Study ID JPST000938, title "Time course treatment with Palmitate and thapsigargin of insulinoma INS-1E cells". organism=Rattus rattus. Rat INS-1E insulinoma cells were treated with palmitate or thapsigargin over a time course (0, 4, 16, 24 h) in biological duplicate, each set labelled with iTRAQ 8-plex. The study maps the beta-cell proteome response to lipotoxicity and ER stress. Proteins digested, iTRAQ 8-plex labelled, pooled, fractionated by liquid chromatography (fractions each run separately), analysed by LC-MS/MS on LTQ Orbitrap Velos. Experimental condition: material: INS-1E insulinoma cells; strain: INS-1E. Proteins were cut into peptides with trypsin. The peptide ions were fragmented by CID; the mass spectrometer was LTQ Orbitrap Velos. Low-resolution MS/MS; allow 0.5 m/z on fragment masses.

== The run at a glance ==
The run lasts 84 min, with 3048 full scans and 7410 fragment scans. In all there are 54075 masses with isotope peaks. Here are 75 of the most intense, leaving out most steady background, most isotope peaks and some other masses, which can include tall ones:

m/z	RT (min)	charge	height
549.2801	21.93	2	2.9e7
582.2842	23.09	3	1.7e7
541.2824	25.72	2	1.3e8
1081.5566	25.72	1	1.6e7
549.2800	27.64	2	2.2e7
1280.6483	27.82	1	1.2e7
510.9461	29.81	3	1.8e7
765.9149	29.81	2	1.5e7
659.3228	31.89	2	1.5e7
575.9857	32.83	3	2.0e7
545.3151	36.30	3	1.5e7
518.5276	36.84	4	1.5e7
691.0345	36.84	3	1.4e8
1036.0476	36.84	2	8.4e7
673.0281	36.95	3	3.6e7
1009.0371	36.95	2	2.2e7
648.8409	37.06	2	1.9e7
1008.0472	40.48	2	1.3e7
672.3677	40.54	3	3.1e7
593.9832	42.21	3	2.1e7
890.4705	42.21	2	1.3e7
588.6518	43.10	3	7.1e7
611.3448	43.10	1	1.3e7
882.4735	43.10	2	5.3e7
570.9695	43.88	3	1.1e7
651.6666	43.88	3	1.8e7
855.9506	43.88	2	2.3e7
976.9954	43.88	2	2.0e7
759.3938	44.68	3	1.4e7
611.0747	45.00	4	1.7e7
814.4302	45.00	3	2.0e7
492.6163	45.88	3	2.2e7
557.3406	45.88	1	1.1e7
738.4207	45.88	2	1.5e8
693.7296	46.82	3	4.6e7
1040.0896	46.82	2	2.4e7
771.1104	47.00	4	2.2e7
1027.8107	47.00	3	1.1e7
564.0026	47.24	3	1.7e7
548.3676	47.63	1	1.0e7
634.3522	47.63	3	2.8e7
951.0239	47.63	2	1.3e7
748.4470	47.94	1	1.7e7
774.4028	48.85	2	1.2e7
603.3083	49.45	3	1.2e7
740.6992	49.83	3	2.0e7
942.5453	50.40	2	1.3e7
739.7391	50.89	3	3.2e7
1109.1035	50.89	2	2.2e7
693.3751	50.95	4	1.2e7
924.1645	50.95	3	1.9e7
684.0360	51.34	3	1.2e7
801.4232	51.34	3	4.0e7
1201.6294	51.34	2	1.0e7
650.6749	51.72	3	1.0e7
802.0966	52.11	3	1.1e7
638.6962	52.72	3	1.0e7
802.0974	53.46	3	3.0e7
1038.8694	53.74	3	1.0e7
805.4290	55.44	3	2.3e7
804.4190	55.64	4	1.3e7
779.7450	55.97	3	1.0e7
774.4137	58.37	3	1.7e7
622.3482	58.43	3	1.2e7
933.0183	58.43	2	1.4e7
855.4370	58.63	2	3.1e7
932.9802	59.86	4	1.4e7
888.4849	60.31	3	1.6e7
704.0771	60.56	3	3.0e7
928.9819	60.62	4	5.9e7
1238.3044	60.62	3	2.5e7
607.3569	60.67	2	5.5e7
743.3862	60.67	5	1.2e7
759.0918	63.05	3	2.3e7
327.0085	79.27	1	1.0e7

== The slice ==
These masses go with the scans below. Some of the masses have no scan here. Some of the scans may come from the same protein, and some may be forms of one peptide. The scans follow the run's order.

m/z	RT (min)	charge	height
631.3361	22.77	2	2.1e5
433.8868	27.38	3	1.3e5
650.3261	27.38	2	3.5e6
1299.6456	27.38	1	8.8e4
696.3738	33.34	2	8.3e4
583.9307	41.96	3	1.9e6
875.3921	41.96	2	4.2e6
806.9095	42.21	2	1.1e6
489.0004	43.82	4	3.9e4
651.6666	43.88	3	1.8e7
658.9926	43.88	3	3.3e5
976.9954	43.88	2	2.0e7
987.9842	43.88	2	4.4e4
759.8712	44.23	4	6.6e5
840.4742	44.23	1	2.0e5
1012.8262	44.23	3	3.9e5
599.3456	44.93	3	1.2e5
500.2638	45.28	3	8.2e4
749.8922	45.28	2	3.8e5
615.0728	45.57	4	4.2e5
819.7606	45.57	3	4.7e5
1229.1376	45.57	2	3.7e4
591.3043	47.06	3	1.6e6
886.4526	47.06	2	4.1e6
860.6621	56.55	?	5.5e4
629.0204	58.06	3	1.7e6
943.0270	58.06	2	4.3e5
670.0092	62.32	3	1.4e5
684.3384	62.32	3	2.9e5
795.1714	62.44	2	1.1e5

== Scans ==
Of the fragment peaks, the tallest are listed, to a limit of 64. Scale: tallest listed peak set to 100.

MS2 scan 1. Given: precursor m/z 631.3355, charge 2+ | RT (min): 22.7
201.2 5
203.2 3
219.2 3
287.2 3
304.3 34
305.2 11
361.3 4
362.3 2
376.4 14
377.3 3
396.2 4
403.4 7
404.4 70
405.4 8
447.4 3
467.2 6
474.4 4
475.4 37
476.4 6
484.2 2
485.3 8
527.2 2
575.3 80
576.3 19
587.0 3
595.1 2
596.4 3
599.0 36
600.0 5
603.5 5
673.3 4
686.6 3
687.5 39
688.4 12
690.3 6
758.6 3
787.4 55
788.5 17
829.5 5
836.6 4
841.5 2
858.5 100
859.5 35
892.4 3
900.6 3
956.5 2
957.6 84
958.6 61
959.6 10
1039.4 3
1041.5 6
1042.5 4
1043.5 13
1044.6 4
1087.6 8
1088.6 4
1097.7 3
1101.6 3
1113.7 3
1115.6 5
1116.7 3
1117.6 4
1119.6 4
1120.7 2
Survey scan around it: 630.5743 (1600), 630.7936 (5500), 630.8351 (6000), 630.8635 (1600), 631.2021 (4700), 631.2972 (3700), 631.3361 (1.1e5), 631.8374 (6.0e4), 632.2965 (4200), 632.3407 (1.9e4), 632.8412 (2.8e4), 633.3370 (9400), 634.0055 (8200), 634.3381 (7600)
Fragment annotation: {"y2 +ER": 304.3, "y5 +AAE": 575.3, "y6 +D": 690.3, "y7 +P": 787.4, "y8 +A": 858.5, "b1 +(+304.21)-V": 404.4, "b2 +A": 475.4, "b4 +PD": 687.5, "b5 +A": 758.6, "b6 +A": 829.5, "b8 +EE": 1087.6, "y2-NH3": 287.2, "y6-NH3": 673.3, "y8-NH3": 841.5, "a1": 376.4, "a2": 447.4, "b1 isotope": 405.4, "b2 isotope": 476.4, "y5 isotope": 576.3, "b4 isotope": 688.4, "y7 isotope": 788.5, "y8 isotope": 859.5, "b8 isotope": 1088.6}
Candidate: (+304.21)-VAPDAAEER
Conf.: very high
From: NOP9 nucleolar protein (Nop9, D3ZKI9, Rattus norvegicus)

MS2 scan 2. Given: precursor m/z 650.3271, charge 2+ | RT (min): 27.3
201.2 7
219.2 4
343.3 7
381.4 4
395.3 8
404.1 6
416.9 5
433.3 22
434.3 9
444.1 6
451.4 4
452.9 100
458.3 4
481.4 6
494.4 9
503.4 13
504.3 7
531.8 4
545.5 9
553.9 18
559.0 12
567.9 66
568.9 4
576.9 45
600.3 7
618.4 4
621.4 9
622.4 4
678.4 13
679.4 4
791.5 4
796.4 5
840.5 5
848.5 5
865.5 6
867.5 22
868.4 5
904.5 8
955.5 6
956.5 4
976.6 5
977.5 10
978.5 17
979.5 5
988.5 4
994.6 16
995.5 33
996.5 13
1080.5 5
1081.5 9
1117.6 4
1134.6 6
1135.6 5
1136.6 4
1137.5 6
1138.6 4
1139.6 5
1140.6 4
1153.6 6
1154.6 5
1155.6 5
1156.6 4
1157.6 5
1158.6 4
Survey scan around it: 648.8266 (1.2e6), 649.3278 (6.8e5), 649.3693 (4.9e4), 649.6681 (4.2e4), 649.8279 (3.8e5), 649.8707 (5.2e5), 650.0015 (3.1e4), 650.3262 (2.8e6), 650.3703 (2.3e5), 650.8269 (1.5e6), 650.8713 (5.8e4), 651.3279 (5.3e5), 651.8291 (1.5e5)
Fragment annotation: {"y6": 796.4, "y7 +A": 867.5, "b1 +(+304.21)-Q": 433.3, "b5": 904.5, "b5++": 452.9, "b6++ +T": 503.4, "b7 +E": 1134.6, "b7++": 567.9, "b6-NH3": 988.5, "b7-NH3": 1117.6, "b7-H2O++": 559.0, "a6": 977.5, "y7 isotope": 868.4, "b7 isotope": 1135.6}
Candidate: (+304.21)-QAREDTEF
Conf.: very high
From: Calcyclin-binding protein (Cacybp, Q6AYK6, Rattus norvegicus)

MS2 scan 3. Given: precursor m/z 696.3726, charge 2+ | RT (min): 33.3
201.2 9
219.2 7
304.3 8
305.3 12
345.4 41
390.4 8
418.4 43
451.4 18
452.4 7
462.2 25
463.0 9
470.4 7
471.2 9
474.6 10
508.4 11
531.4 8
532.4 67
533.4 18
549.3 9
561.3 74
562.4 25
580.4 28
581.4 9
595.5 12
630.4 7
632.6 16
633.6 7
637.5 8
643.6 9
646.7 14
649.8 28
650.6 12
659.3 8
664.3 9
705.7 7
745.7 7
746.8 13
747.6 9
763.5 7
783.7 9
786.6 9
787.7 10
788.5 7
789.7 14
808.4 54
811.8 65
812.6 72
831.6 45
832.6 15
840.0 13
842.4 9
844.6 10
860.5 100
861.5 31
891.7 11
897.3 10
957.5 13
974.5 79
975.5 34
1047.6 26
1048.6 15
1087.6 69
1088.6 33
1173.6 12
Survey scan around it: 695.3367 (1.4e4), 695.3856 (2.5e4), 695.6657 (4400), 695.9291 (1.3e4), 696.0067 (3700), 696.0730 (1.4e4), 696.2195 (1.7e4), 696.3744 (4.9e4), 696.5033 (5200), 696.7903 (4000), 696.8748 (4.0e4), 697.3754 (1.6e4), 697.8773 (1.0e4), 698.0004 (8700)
Fragment annotation: {"y3 +AVR": 345.4, "y5 +TD": 561.3, "y7 +SD": 763.5, "y8 +P": 860.5, "y9 +N": 974.5, "b1 +(+304.21)-L": 418.4, "b2 +N": 532.4, "b5 +PSD": 831.6, "b7 +TD": 1047.6, "y6-NH3": 659.3, "y8-H2O": 842.4, "y9-NH3": 957.5, "a1": 390.4, "b2 isotope": 533.4, "y5 isotope": 562.4, "b5 isotope": 832.6, "y8 isotope": 861.5, "y9 isotope": 975.5, "b7 isotope": 1048.6}
Candidate: (+304.21)-LNPSDTDAVR
Conf.: high
From: E3 ubiquitin-protein ligase (Smurf1, A0A0G2K612, Rattus norvegicus)

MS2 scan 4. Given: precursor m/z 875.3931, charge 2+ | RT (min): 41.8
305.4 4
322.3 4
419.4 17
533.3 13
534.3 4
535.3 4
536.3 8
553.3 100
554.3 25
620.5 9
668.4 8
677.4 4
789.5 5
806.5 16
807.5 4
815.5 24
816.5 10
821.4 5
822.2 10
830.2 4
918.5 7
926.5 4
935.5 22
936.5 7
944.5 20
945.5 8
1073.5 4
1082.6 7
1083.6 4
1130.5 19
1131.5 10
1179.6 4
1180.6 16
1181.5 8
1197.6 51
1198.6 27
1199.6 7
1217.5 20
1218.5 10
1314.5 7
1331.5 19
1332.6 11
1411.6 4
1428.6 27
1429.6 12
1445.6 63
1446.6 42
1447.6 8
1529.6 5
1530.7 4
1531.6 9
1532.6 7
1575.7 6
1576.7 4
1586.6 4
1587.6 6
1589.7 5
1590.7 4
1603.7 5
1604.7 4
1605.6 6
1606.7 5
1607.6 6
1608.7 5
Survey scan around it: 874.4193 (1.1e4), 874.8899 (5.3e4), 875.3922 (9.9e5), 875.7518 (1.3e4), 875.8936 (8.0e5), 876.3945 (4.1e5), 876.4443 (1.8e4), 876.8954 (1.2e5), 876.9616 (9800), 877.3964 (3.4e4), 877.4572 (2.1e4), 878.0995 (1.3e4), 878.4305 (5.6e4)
Fragment annotation: {"y2 +FR": 322.3, "y4 +C(+57.02)A": 553.3, "y5 +D": 668.4, "y6 +F": 815.5, "y7 +E": 944.5, "y8 +E": 1073.5, "y9 +G": 1130.5, "y10 +S": 1217.5, "y11 +N": 1331.5, "b1 +(+304.21)-N": 419.4, "b2 +N": 533.3, "b3 +S": 620.5, "b4 +G": 677.4, "b5 +E": 806.5, "b6 +E": 935.5, "b7 +F": 1082.6, "b8 +D": 1197.6, "b10 +C(+57.02)A": 1428.6, "b11 +F": 1575.7, "y2-NH3": 305.4, "y4-NH3": 536.3, "y7-H2O": 926.5, "y11-NH3": 1314.5, "b5-NH3": 789.5, "b6-NH3": 918.5, "b8-H2O": 1179.6, "b8-NH3": 1180.6, "b10-NH3": 1411.6, "b2 isotope": 534.3, "y4 isotope": 554.3, "b5 isotope": 807.5, "y6 isotope": 816.5, "b6 isotope": 936.5, "y7 isotope": 945.5, "b7 isotope": 1083.6, "y9 isotope": 1131.5, "b8-NH3 isotope": 1181.5, "b8 isotope": 1198.6, "y10 isotope": 1218.5, "y11 isotope": 1332.6, "b10 isotope": 1429.6, "b11 isotope": 1576.7}
Candidate: (+304.21)-NNSGEEFDC(+57.02)AFR
Conf.: very high
From: tRNA (cytosine(34)-C(5))-methyltransferase (Nsun2, D4A3S8, Rattus norvegicus)

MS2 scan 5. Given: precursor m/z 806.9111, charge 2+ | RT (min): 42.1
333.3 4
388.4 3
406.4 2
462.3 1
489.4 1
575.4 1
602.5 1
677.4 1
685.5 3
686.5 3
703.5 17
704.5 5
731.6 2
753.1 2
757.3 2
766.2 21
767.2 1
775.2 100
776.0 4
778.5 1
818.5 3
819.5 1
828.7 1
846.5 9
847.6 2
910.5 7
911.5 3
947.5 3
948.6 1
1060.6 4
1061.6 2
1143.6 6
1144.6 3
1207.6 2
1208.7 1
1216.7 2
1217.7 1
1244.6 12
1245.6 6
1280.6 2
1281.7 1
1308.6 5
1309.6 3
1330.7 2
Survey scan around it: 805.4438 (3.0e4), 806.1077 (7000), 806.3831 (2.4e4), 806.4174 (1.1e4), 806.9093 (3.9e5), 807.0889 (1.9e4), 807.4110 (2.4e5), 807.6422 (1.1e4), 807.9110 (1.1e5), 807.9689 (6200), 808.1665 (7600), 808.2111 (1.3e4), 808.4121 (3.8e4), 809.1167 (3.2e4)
Fragment annotation: {"y3 +GTR": 333.3, "y4 +E": 462.3, "y6 +QL": 703.5, "y7 +D": 818.5, "y8 +E": 947.5, "y9 +L": 1060.6, "y10 +M(+15.99)": 1207.6, "b1 +(+304.21)-T": 406.4, "b5": 910.5, "y6-H2O": 685.5, "y6 isotope": 704.5, "y7 isotope": 819.5, "b5 isotope": 911.5, "y8 isotope": 948.6, "y9 isotope": 1061.6, "y10 isotope": 1208.7}
Candidate: (+304.21)-TM(+15.99)LEDQLEGTR
Conf.: very high
From: Coiled coil domain containing 88A (Ccdc88a, A0ABK0LW68, Rattus norvegicus)

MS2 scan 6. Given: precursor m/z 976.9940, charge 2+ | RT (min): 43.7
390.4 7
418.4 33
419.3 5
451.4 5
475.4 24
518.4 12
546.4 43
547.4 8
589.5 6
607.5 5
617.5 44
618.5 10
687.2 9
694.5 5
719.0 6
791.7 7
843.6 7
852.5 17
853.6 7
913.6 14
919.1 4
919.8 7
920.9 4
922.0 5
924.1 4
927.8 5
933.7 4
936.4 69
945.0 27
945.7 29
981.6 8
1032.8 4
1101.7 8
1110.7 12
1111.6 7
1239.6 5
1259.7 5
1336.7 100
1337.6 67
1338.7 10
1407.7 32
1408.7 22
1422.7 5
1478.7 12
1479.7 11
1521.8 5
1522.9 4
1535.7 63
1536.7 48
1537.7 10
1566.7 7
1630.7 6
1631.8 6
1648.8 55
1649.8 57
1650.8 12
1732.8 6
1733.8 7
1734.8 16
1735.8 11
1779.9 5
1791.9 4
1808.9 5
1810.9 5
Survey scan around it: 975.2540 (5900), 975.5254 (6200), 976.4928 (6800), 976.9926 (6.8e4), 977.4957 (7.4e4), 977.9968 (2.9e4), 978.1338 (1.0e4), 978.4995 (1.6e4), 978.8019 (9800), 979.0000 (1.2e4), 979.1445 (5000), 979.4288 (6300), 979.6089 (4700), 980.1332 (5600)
Fragment annotation: {"y6": 694.5, "y8 +SA": 852.5, "y9 +E": 981.6, "y10 +E": 1110.7, "y11 +E": 1239.6, "y12 +P": 1336.7, "y13 +A": 1407.7, "y14 +A": 1478.7, "y15 +G": 1535.7, "b1 +(+304.21)-L": 418.4, "b2 +G": 475.4, "b3 +A": 546.4, "b4 +A": 617.5, "b6 +PE": 843.6, "b8 +EE": 1101.7, "b10 +SA": 1259.7, "b11 +Y": 1422.7, "b12 +V": 1521.8, "a1": 390.4, "a3": 518.4, "a4": 589.5, "b1 isotope": 419.3, "b3 isotope": 547.4, "b4 isotope": 618.5, "y8 isotope": 853.6, "y10 isotope": 1111.6, "y12 isotope": 1337.6, "y13 isotope": 1408.7, "y14 isotope": 1479.7, "b12 isotope": 1522.9, "y15 isotope": 1536.7}
Candidate: (+304.21)-LGAAPEEESAYVAGER
Conf.: very high
From: NSFL1 cofactor p47 (Nsfl1c, O35987, Rattus norvegicus)

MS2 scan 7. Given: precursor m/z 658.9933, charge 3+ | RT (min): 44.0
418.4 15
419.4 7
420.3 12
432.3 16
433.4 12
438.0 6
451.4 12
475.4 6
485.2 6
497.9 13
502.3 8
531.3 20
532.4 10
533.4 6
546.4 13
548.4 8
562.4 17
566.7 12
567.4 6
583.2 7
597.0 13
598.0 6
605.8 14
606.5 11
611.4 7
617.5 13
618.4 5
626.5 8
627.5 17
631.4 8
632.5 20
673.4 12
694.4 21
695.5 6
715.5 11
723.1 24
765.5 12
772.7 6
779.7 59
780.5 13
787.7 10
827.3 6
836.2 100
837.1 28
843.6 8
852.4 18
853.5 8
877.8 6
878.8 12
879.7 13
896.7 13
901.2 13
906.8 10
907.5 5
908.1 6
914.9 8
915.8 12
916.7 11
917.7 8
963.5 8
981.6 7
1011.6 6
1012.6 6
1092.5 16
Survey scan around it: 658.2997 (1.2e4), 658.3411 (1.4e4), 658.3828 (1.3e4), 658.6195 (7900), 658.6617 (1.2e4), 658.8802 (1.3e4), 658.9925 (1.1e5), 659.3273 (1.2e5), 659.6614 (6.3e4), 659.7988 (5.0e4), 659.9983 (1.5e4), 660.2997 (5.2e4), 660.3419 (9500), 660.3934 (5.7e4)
Against scan 6, the neutral mass is about 21.98 Da heavier. The peaks in common include that scan's b2, b3, b4, b6, y6, y8 and y9.
Fragment annotation: {"y4": 432.3, "y5 +V": 531.3, "y6 +Y": 694.4, "y7 +A": 765.5, "y8 +S": 852.4, "y9 +E": 981.6, "y11++ +EE(+21.98)": 631.4, "y13++ +AP": 715.5, "y15++ +GA": 779.7, "b2 +(+304.21)-LG": 475.4, "b3 +A": 546.4, "b4 +A": 617.5, "b6 +PE": 843.6, "b8++ +E(+21.98)E": 562.4, "b9++ +S": 605.8, "b11++ +AY": 723.1, "b14++ +VAG": 836.2, "b15++ +E": 901.2, "b9-H2O++": 597.0, "b10-H2O++": 632.5, "y5 isotope": 532.4, "b4 isotope": 618.4, "y6 isotope": 695.5, "y8 isotope": 853.5}
Candidate: (+304.21)-LGAAPEEESAYVAGER plus a sodium ion in place of a proton (+21.982 Da), site not determined
Conf.: high
From: NSFL1 cofactor p47 (Nsfl1c, O35987, Rattus norvegicus)

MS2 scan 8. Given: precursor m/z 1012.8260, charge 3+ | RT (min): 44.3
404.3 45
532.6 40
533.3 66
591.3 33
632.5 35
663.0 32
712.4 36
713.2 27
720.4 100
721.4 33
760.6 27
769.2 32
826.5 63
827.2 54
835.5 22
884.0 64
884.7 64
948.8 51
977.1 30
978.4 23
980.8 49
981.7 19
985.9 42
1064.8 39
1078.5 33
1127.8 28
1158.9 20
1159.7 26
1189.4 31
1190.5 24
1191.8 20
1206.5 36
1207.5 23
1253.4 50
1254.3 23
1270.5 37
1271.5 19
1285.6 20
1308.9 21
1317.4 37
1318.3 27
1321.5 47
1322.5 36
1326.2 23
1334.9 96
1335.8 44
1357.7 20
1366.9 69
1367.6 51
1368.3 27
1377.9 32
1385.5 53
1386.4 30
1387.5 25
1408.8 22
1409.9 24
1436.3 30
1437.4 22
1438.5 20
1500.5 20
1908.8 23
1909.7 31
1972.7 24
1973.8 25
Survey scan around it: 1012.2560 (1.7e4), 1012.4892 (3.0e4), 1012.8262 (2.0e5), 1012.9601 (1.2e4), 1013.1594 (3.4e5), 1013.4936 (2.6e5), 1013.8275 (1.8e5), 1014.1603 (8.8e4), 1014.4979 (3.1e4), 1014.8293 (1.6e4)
Fragment annotation: {"y5": 591.3, "y6 +E": 720.4, "y10": 1270.5, "y11 +D": 1385.5, "y12 +D": 1500.5, "y16": 1972.7, "y19++ +EVK(+304.21)": 1317.4, "b1 +(+304.21)-V": 404.3, "b2 +E": 533.3, "b3 +V": 632.5, "b4 +K(+304.21)": 1064.8, "b6++ +PY": 663.0, "b7++ +V": 712.4, "b8++ +L": 769.2, "b9++ +D": 826.5, "b10++ +D": 884.0, "b14++": 1158.9, "b17++ +EC(+57.02)Q": 1367.6, "y7 or y18+++": 835.5, "y6 isotope": 721.4, "y10 isotope": 1271.5, "y11 isotope": 1386.4, "y16 isotope": 1973.8}
Candidate: (+304.21)-VEVK(+304.21)PYVLDDQM(+15.99)C(+57.02)DEC(+57.02)QGAR
Conf.: very high
From: Cytoplasmic polyadenylation element binding protein 2 (Cpeb2, A0ABK0LST5, Rattus norvegicus)

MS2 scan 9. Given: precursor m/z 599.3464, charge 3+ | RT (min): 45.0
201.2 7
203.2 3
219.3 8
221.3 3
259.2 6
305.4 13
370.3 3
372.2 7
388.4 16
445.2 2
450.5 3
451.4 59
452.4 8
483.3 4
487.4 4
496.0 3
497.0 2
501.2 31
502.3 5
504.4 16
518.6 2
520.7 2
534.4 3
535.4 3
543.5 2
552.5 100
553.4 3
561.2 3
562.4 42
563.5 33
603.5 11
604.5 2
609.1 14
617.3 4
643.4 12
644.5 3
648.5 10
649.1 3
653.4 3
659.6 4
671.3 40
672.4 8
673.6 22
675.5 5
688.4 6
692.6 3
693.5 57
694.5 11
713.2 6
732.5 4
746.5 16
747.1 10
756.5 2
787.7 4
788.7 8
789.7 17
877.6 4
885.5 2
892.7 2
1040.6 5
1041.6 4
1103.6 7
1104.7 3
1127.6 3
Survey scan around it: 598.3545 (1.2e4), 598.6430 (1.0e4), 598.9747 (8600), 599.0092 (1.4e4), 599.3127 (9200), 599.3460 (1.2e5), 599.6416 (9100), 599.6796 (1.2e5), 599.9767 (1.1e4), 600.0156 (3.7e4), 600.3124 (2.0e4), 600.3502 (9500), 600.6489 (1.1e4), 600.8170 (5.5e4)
Fragment annotation: {"y1 +K(+304.21)": 451.4, "y3 +LE": 693.5, "y6++ +VAK(+304.21)": 648.5, "y7++ +E": 713.2, "b3 +(+42.01)-AEE": 372.2, "b4 +E": 501.2, "b6 +VA": 671.3, "b7 +K(+304.21)": 1103.6, "b7++": 552.5, "b8++ +L": 609.1, "b9++ +E": 673.6, "y3-H2O": 675.5, "b4-H2O": 483.3, "b6-H2O": 653.4, "a6": 643.4, "y1 isotope": 452.4, "b4 isotope": 502.3, "b6 isotope": 672.4, "y3 isotope": 694.5, "b7 isotope": 1104.7}
Candidate: (+42.01)-AEEEVAK(+304.21)LEK(+304.21)
Conf.: very high
From: Rabankyrin-5 (Ankfy1, D4A1J6, Rattus norvegicus)

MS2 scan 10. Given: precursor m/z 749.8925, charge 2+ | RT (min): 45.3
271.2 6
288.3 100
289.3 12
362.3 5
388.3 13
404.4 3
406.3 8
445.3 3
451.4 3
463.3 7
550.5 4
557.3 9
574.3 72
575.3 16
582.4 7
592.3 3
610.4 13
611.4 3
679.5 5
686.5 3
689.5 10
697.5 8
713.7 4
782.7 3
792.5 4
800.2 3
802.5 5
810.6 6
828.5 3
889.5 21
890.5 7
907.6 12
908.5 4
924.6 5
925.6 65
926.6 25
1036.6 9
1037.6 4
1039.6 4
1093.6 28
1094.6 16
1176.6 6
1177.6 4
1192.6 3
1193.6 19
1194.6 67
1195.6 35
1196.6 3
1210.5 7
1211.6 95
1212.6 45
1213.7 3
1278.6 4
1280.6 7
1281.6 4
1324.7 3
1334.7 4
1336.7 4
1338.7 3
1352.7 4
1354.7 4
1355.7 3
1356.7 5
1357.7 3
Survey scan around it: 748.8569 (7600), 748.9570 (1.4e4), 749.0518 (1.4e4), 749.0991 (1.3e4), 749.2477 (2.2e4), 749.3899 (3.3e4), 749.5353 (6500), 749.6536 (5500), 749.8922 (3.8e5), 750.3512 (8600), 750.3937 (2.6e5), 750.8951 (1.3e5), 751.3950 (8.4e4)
Fragment annotation: {"y2 +LR": 288.3, "y5 +NGD": 574.3, "y6 +D": 689.5, "y7 +L": 802.5, "y8 +S": 889.5, "y9 +F": 1036.6, "y10 +G": 1093.6, "b1 +(+304.21)-T": 406.3, "b2 +G": 463.3, "b3 +F": 610.4, "b4 +S": 697.5, "b5 +L": 810.6, "b6 +D": 925.6, "b7 +N": 1039.6, "b9 +GD": 1211.6, "b10 +L": 1324.7, "y2-NH3": 271.2, "y5-NH3": 557.3, "b3-H2O": 592.3, "b4-H2O": 679.5, "b5-H2O": 792.5, "b6-H2O": 907.6, "b9-H2O": 1193.6, "b9-NH3": 1194.6, "a3": 582.4, "y5 isotope": 575.3, "b3 isotope": 611.4, "y8 isotope": 890.5, "b6-H2O isotope": 908.5, "b6 isotope": 926.6, "y9 isotope": 1037.6, "y10 isotope": 1094.6, "b9-NH3 isotope": 1195.6, "b9 isotope": 1212.6}
Candidate: (+304.21)-TGFSLDNGDLR
Conf.: very high
From: NSFL1 cofactor p47 (Nsfl1c, O35987, Rattus norvegicus)

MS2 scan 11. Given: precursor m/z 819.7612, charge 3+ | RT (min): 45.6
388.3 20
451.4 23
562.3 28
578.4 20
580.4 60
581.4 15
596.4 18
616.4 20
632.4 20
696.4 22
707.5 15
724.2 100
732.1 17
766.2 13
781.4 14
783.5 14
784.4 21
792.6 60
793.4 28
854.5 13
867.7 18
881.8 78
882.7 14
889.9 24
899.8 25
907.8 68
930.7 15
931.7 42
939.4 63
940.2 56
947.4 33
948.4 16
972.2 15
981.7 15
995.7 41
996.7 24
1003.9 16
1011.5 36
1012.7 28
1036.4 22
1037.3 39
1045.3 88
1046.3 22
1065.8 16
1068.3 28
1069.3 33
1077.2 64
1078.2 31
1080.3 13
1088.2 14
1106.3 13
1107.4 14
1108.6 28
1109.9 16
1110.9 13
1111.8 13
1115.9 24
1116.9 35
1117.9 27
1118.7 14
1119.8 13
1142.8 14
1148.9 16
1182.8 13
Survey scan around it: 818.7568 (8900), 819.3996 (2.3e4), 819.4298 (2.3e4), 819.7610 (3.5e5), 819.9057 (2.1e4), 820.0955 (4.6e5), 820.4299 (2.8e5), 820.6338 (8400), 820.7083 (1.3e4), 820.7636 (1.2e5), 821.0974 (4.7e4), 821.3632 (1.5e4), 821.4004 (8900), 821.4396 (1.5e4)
Fragment annotation: {"y1 +K(+304.21)": 451.4, "y2 +E": 580.4, "y4 +PD": 792.6, "y10++": 724.2, "y11++ +D": 781.4, "y13++ +AE": 881.8, "y15++ +LD": 995.7, "b3 +(+304.21)-M(+31.99)LD": 696.4, "b6 +AED": 1011.5, "y14++ or b14++": 939.4}
Candidate: (+304.21)-M(+31.99)LDAEDIVNTARPDEK(+304.21)
Conf.: high
From: Alpha-actinin-4 (Actn4, Q9QXQ0, Rattus norvegicus)

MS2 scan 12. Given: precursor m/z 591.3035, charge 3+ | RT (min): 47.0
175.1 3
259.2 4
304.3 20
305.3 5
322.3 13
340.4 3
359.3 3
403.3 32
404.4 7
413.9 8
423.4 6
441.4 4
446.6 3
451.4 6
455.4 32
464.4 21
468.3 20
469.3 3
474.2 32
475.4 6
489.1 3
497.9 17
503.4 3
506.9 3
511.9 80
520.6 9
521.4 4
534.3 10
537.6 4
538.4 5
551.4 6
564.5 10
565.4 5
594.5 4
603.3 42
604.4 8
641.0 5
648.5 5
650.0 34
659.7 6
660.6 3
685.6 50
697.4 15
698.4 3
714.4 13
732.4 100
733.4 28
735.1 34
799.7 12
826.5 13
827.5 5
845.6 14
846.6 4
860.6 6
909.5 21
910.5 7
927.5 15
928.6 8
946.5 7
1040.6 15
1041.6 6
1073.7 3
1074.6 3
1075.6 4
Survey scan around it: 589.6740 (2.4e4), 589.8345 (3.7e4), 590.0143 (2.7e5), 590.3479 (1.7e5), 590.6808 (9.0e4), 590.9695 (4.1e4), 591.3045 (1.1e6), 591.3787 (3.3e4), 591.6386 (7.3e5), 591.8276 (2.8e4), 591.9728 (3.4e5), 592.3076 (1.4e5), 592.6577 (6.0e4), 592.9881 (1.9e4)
Fragment annotation: {"y1 +R": 175.1, "y2 +E": 304.3, "y3 +V": 403.3, "y4 +A": 474.2, "y5 +E": 603.3, "y6 +E": 732.4, "y7 +I": 845.6, "y7++": 423.4, "y8 +T": 946.5, "y9 +E": 1075.6, "y9++": 538.4, "b1 +(+304.21)-Y": 468.3, "b3 +TQ": 697.4, "b4 +E": 826.5, "b4++": 413.9, "b5 +T": 927.5, "b5++": 464.4, "b6 +I": 1040.6, "b8++ +EE": 650.0, "b9++ +A": 685.6, "b10++ +V": 735.1, "b11++ +E": 799.7, "y6-H2O": 714.4, "b2-H2O": 551.4, "b5-H2O": 909.5, "b6-H2O++": 511.9, "b8-H2O++": 641.0, "y3 isotope": 404.4, "b1 isotope": 469.3, "y4 isotope": 475.4, "y5 isotope": 604.4, "b3 isotope": 698.4, "y6 isotope": 733.4, "y7 isotope": 846.6, "b6 isotope": 1041.6}
Candidate: (+304.21)-YTQETIEEAVER
Conf.: very high
From: von Willebrand factor A domain-containing protein 5A (Vwa5a, Q75WE7, Rattus norvegicus)

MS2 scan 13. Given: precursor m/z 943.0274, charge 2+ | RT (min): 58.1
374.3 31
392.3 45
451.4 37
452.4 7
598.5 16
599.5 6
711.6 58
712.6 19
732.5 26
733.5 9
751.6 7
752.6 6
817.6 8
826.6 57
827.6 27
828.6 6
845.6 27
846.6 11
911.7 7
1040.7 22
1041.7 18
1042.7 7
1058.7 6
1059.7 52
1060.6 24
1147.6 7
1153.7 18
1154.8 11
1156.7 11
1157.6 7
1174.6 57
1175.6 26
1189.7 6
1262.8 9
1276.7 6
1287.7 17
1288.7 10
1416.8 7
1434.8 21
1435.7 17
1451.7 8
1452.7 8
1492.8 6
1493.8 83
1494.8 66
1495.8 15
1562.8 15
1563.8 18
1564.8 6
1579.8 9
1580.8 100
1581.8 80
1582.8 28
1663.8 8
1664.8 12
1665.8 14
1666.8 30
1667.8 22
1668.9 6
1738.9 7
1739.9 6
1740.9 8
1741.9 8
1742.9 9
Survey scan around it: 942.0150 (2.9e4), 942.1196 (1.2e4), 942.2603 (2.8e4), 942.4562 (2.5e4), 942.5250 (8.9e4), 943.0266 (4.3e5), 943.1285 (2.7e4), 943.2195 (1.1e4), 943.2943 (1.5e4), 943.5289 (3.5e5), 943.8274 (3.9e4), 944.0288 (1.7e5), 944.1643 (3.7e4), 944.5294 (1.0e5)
Fragment annotation: {"y1 +K(+304.21)": 451.4, "y2 +F": 598.5, "y3 +L": 711.6, "y4 +D": 826.6, "y6 +VD": 1040.7, "y7 +L": 1153.7, "y10 +PNE": 1493.8, "b1 +(+304.21)-S": 392.3, "b4 +PNE": 732.5, "b5 +L": 845.6, "b7 +VD": 1059.7, "b8 +D": 1174.6, "b9 +L": 1287.7, "b10 +F": 1434.8, "b8-H2O": 1156.7, "b10-H2O": 1416.8, "a5": 817.6, "y1 isotope": 452.4, "y2 isotope": 599.5, "y3 isotope": 712.6, "b4 isotope": 733.5, "y4 isotope": 827.6, "b5 isotope": 846.6, "b7 isotope": 1060.6, "y7 isotope": 1154.8, "b8 isotope": 1175.6, "b9 isotope": 1288.7, "b10 isotope": 1435.7, "y10 isotope": 1494.8}
Candidate: (+304.21)-SPNELVDDLFK(+304.21)
Conf.: very high
From: NSFL1 cofactor p47 (Nsfl1c, O35987, Rattus norvegicus)

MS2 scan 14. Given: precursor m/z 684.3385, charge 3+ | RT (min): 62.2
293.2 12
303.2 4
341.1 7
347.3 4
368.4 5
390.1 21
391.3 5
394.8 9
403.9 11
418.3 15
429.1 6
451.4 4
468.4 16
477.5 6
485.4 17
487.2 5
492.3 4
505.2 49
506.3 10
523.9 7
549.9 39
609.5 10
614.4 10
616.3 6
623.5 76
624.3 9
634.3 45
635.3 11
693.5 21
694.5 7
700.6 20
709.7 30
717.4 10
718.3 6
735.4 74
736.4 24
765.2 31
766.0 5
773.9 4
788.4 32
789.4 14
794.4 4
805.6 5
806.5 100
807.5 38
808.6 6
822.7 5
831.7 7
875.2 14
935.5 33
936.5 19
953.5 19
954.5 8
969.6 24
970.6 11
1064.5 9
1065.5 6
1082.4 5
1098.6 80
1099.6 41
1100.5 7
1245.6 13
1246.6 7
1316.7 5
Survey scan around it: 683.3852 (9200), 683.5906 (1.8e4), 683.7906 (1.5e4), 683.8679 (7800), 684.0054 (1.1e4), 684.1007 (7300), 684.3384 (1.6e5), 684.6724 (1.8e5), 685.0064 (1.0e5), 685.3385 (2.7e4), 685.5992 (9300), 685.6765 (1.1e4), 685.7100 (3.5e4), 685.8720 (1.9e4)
Fragment annotation: {"y2 +QR": 303.2, "y3 +S": 390.1, "y4 +D": 505.2, "y5 +E": 634.3, "y6 +T": 735.4, "y6++": 368.4, "y7++ +A": 403.9, "y8 +F": 953.5, "y8++": 477.5, "y9 +E": 1082.4, "y10 +Y": 1245.6, "b1 +(+304.21)-L": 418.3, "b3 +GW(+31.99)": 693.5, "b5 +IY": 969.6, "b5++": 485.4, "b6 +E": 1098.6, "b6++": 549.9, "b8 +FA": 1316.7, "b9++ +T": 709.7, "b10++ +E": 773.9, "b12++ +DS": 875.2, "y4-H2O": 487.2, "y5-H2O": 616.3, "y6-H2O": 717.4, "y8-H2O++": 468.4, "y9-H2O": 1064.5, "b9-H2O++": 700.6, "b10-H2O++": 765.2, "b7-H2O++ or y10-H2O++": 614.4, "b7++ or y10++": 623.5, "b4 or y7": 806.5, "y3 isotope": 391.3, "y4 isotope": 506.3, "y5 isotope": 635.3, "b3 isotope": 694.5, "y6 isotope": 736.4, "y8 isotope": 954.5, "b5 isotope": 970.6, "b6 isotope": 1099.6, "y10 isotope": 1246.6}
Candidate: (+304.21)-LGW(+31.99)IYEFATEDSQR
Conf.: moderate
From: Protein yippee-like (Ypel5, A6HA10, Rattus norvegicus), if the peptide is right

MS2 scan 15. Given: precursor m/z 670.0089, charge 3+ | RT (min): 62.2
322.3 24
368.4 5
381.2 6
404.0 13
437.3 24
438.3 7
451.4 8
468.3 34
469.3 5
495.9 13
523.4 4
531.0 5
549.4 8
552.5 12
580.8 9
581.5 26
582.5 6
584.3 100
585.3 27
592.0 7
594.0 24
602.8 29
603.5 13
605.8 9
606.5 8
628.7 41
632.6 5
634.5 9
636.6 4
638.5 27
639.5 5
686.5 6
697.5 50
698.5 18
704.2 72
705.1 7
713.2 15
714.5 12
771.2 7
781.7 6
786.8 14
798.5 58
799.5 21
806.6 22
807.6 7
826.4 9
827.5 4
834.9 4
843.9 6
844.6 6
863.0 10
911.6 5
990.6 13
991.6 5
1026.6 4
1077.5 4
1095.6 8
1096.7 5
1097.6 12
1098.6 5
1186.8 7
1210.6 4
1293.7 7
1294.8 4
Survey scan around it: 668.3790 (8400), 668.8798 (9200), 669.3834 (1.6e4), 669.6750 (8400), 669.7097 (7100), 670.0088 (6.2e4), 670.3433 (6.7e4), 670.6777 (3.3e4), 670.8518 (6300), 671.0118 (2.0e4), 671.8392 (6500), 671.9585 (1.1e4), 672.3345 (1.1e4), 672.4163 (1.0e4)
Fragment annotation: none made
Candidate: none found

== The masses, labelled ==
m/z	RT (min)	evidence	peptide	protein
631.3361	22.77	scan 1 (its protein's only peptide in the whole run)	(+304.21)-VAPDAAEER	Nop9 (rests on one peptide)
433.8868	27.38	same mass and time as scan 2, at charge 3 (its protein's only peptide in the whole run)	(+304.21)-QAREDTEF	Cacybp (rests on one peptide)
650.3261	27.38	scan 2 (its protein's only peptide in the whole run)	(+304.21)-QAREDTEF	Cacybp (rests on one peptide)
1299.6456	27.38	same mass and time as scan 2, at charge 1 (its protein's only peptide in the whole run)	(+304.21)-QAREDTEF	Cacybp (rests on one peptide)
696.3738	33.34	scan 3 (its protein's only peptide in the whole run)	(+304.21)-LNPSDTDAVR	Smurf1 (rests on one peptide)
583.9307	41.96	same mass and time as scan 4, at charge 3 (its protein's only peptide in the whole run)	(+304.21)-NNSGEEFDC(+57.02)AFR	Nsun2 (rests on one peptide)
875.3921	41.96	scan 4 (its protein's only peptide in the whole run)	(+304.21)-NNSGEEFDC(+57.02)AFR	Nsun2 (rests on one peptide)
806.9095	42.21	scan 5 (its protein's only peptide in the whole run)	(+304.21)-TM(+15.99)LEDQLEGTR	Ccdc88a (rests on one peptide)
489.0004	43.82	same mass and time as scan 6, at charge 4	(+304.21)-LGAAPEEESAYVAGER	Nsfl1c
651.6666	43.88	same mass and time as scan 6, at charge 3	(+304.21)-LGAAPEEESAYVAGER	Nsfl1c
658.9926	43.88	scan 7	(+304.21)-LGAAPEEESAYVAGER with a sodium ion in place of a proton (+21.982 Da); the site is not settled	Nsfl1c
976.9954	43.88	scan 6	(+304.21)-LGAAPEEESAYVAGER	Nsfl1c
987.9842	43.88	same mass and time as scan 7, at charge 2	(+304.21)-LGAAPEEESAYVAGER and a sodium ion in place of a proton (+21.982 Da), position not fixed by the fragments	Nsfl1c
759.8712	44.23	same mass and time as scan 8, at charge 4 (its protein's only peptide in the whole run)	(+304.21)-VEVK(+304.21)PYVLDDQM(+15.99)C(+57.02)DEC(+57.02)QGAR	Cpeb2 (rests on one peptide)
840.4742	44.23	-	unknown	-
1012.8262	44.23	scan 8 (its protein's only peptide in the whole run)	(+304.21)-VEVK(+304.21)PYVLDDQM(+15.99)C(+57.02)DEC(+57.02)QGAR	Cpeb2 (rests on one peptide)
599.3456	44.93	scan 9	(+42.01)-AEEEVAK(+304.21)LEK(+304.21)	Ankfy1
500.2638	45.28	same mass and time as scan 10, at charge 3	(+304.21)-TGFSLDNGDLR	Nsfl1c
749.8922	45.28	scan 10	(+304.21)-TGFSLDNGDLR	Nsfl1c
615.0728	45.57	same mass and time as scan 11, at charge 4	(+304.21)-M(+31.99)LDAEDIVNTARPDEK(+304.21)	Actn4
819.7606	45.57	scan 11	(+304.21)-M(+31.99)LDAEDIVNTARPDEK(+304.21)	Actn4
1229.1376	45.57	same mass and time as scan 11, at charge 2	(+304.21)-M(+31.99)LDAEDIVNTARPDEK(+304.21)	Actn4
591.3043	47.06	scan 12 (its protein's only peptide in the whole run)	(+304.21)-YTQETIEEAVER	Vwa5a (rests on one peptide)
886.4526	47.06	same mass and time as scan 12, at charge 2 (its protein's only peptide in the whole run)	(+304.21)-YTQETIEEAVER	Vwa5a (rests on one peptide)
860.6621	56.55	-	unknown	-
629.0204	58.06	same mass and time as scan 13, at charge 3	(+304.21)-SPNELVDDLFK(+304.21)	Nsfl1c
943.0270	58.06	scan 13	(+304.21)-SPNELVDDLFK(+304.21)	Nsfl1c
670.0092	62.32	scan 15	unknown	-
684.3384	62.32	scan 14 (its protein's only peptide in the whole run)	(+304.21)-LGW(+31.99)IYEFATEDSQR (uncertain)	Ypel5, if the peptide is right (rests on one peptide)
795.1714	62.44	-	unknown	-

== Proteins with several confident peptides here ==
- Scans 6, 7, 10 and 13: 3 peptides of NSFL1 cofactor p47 (Nsfl1c, O35987, Rattus norvegicus). These scans cover residues 114-124, 157-172 and 189-199 of its 370 residues.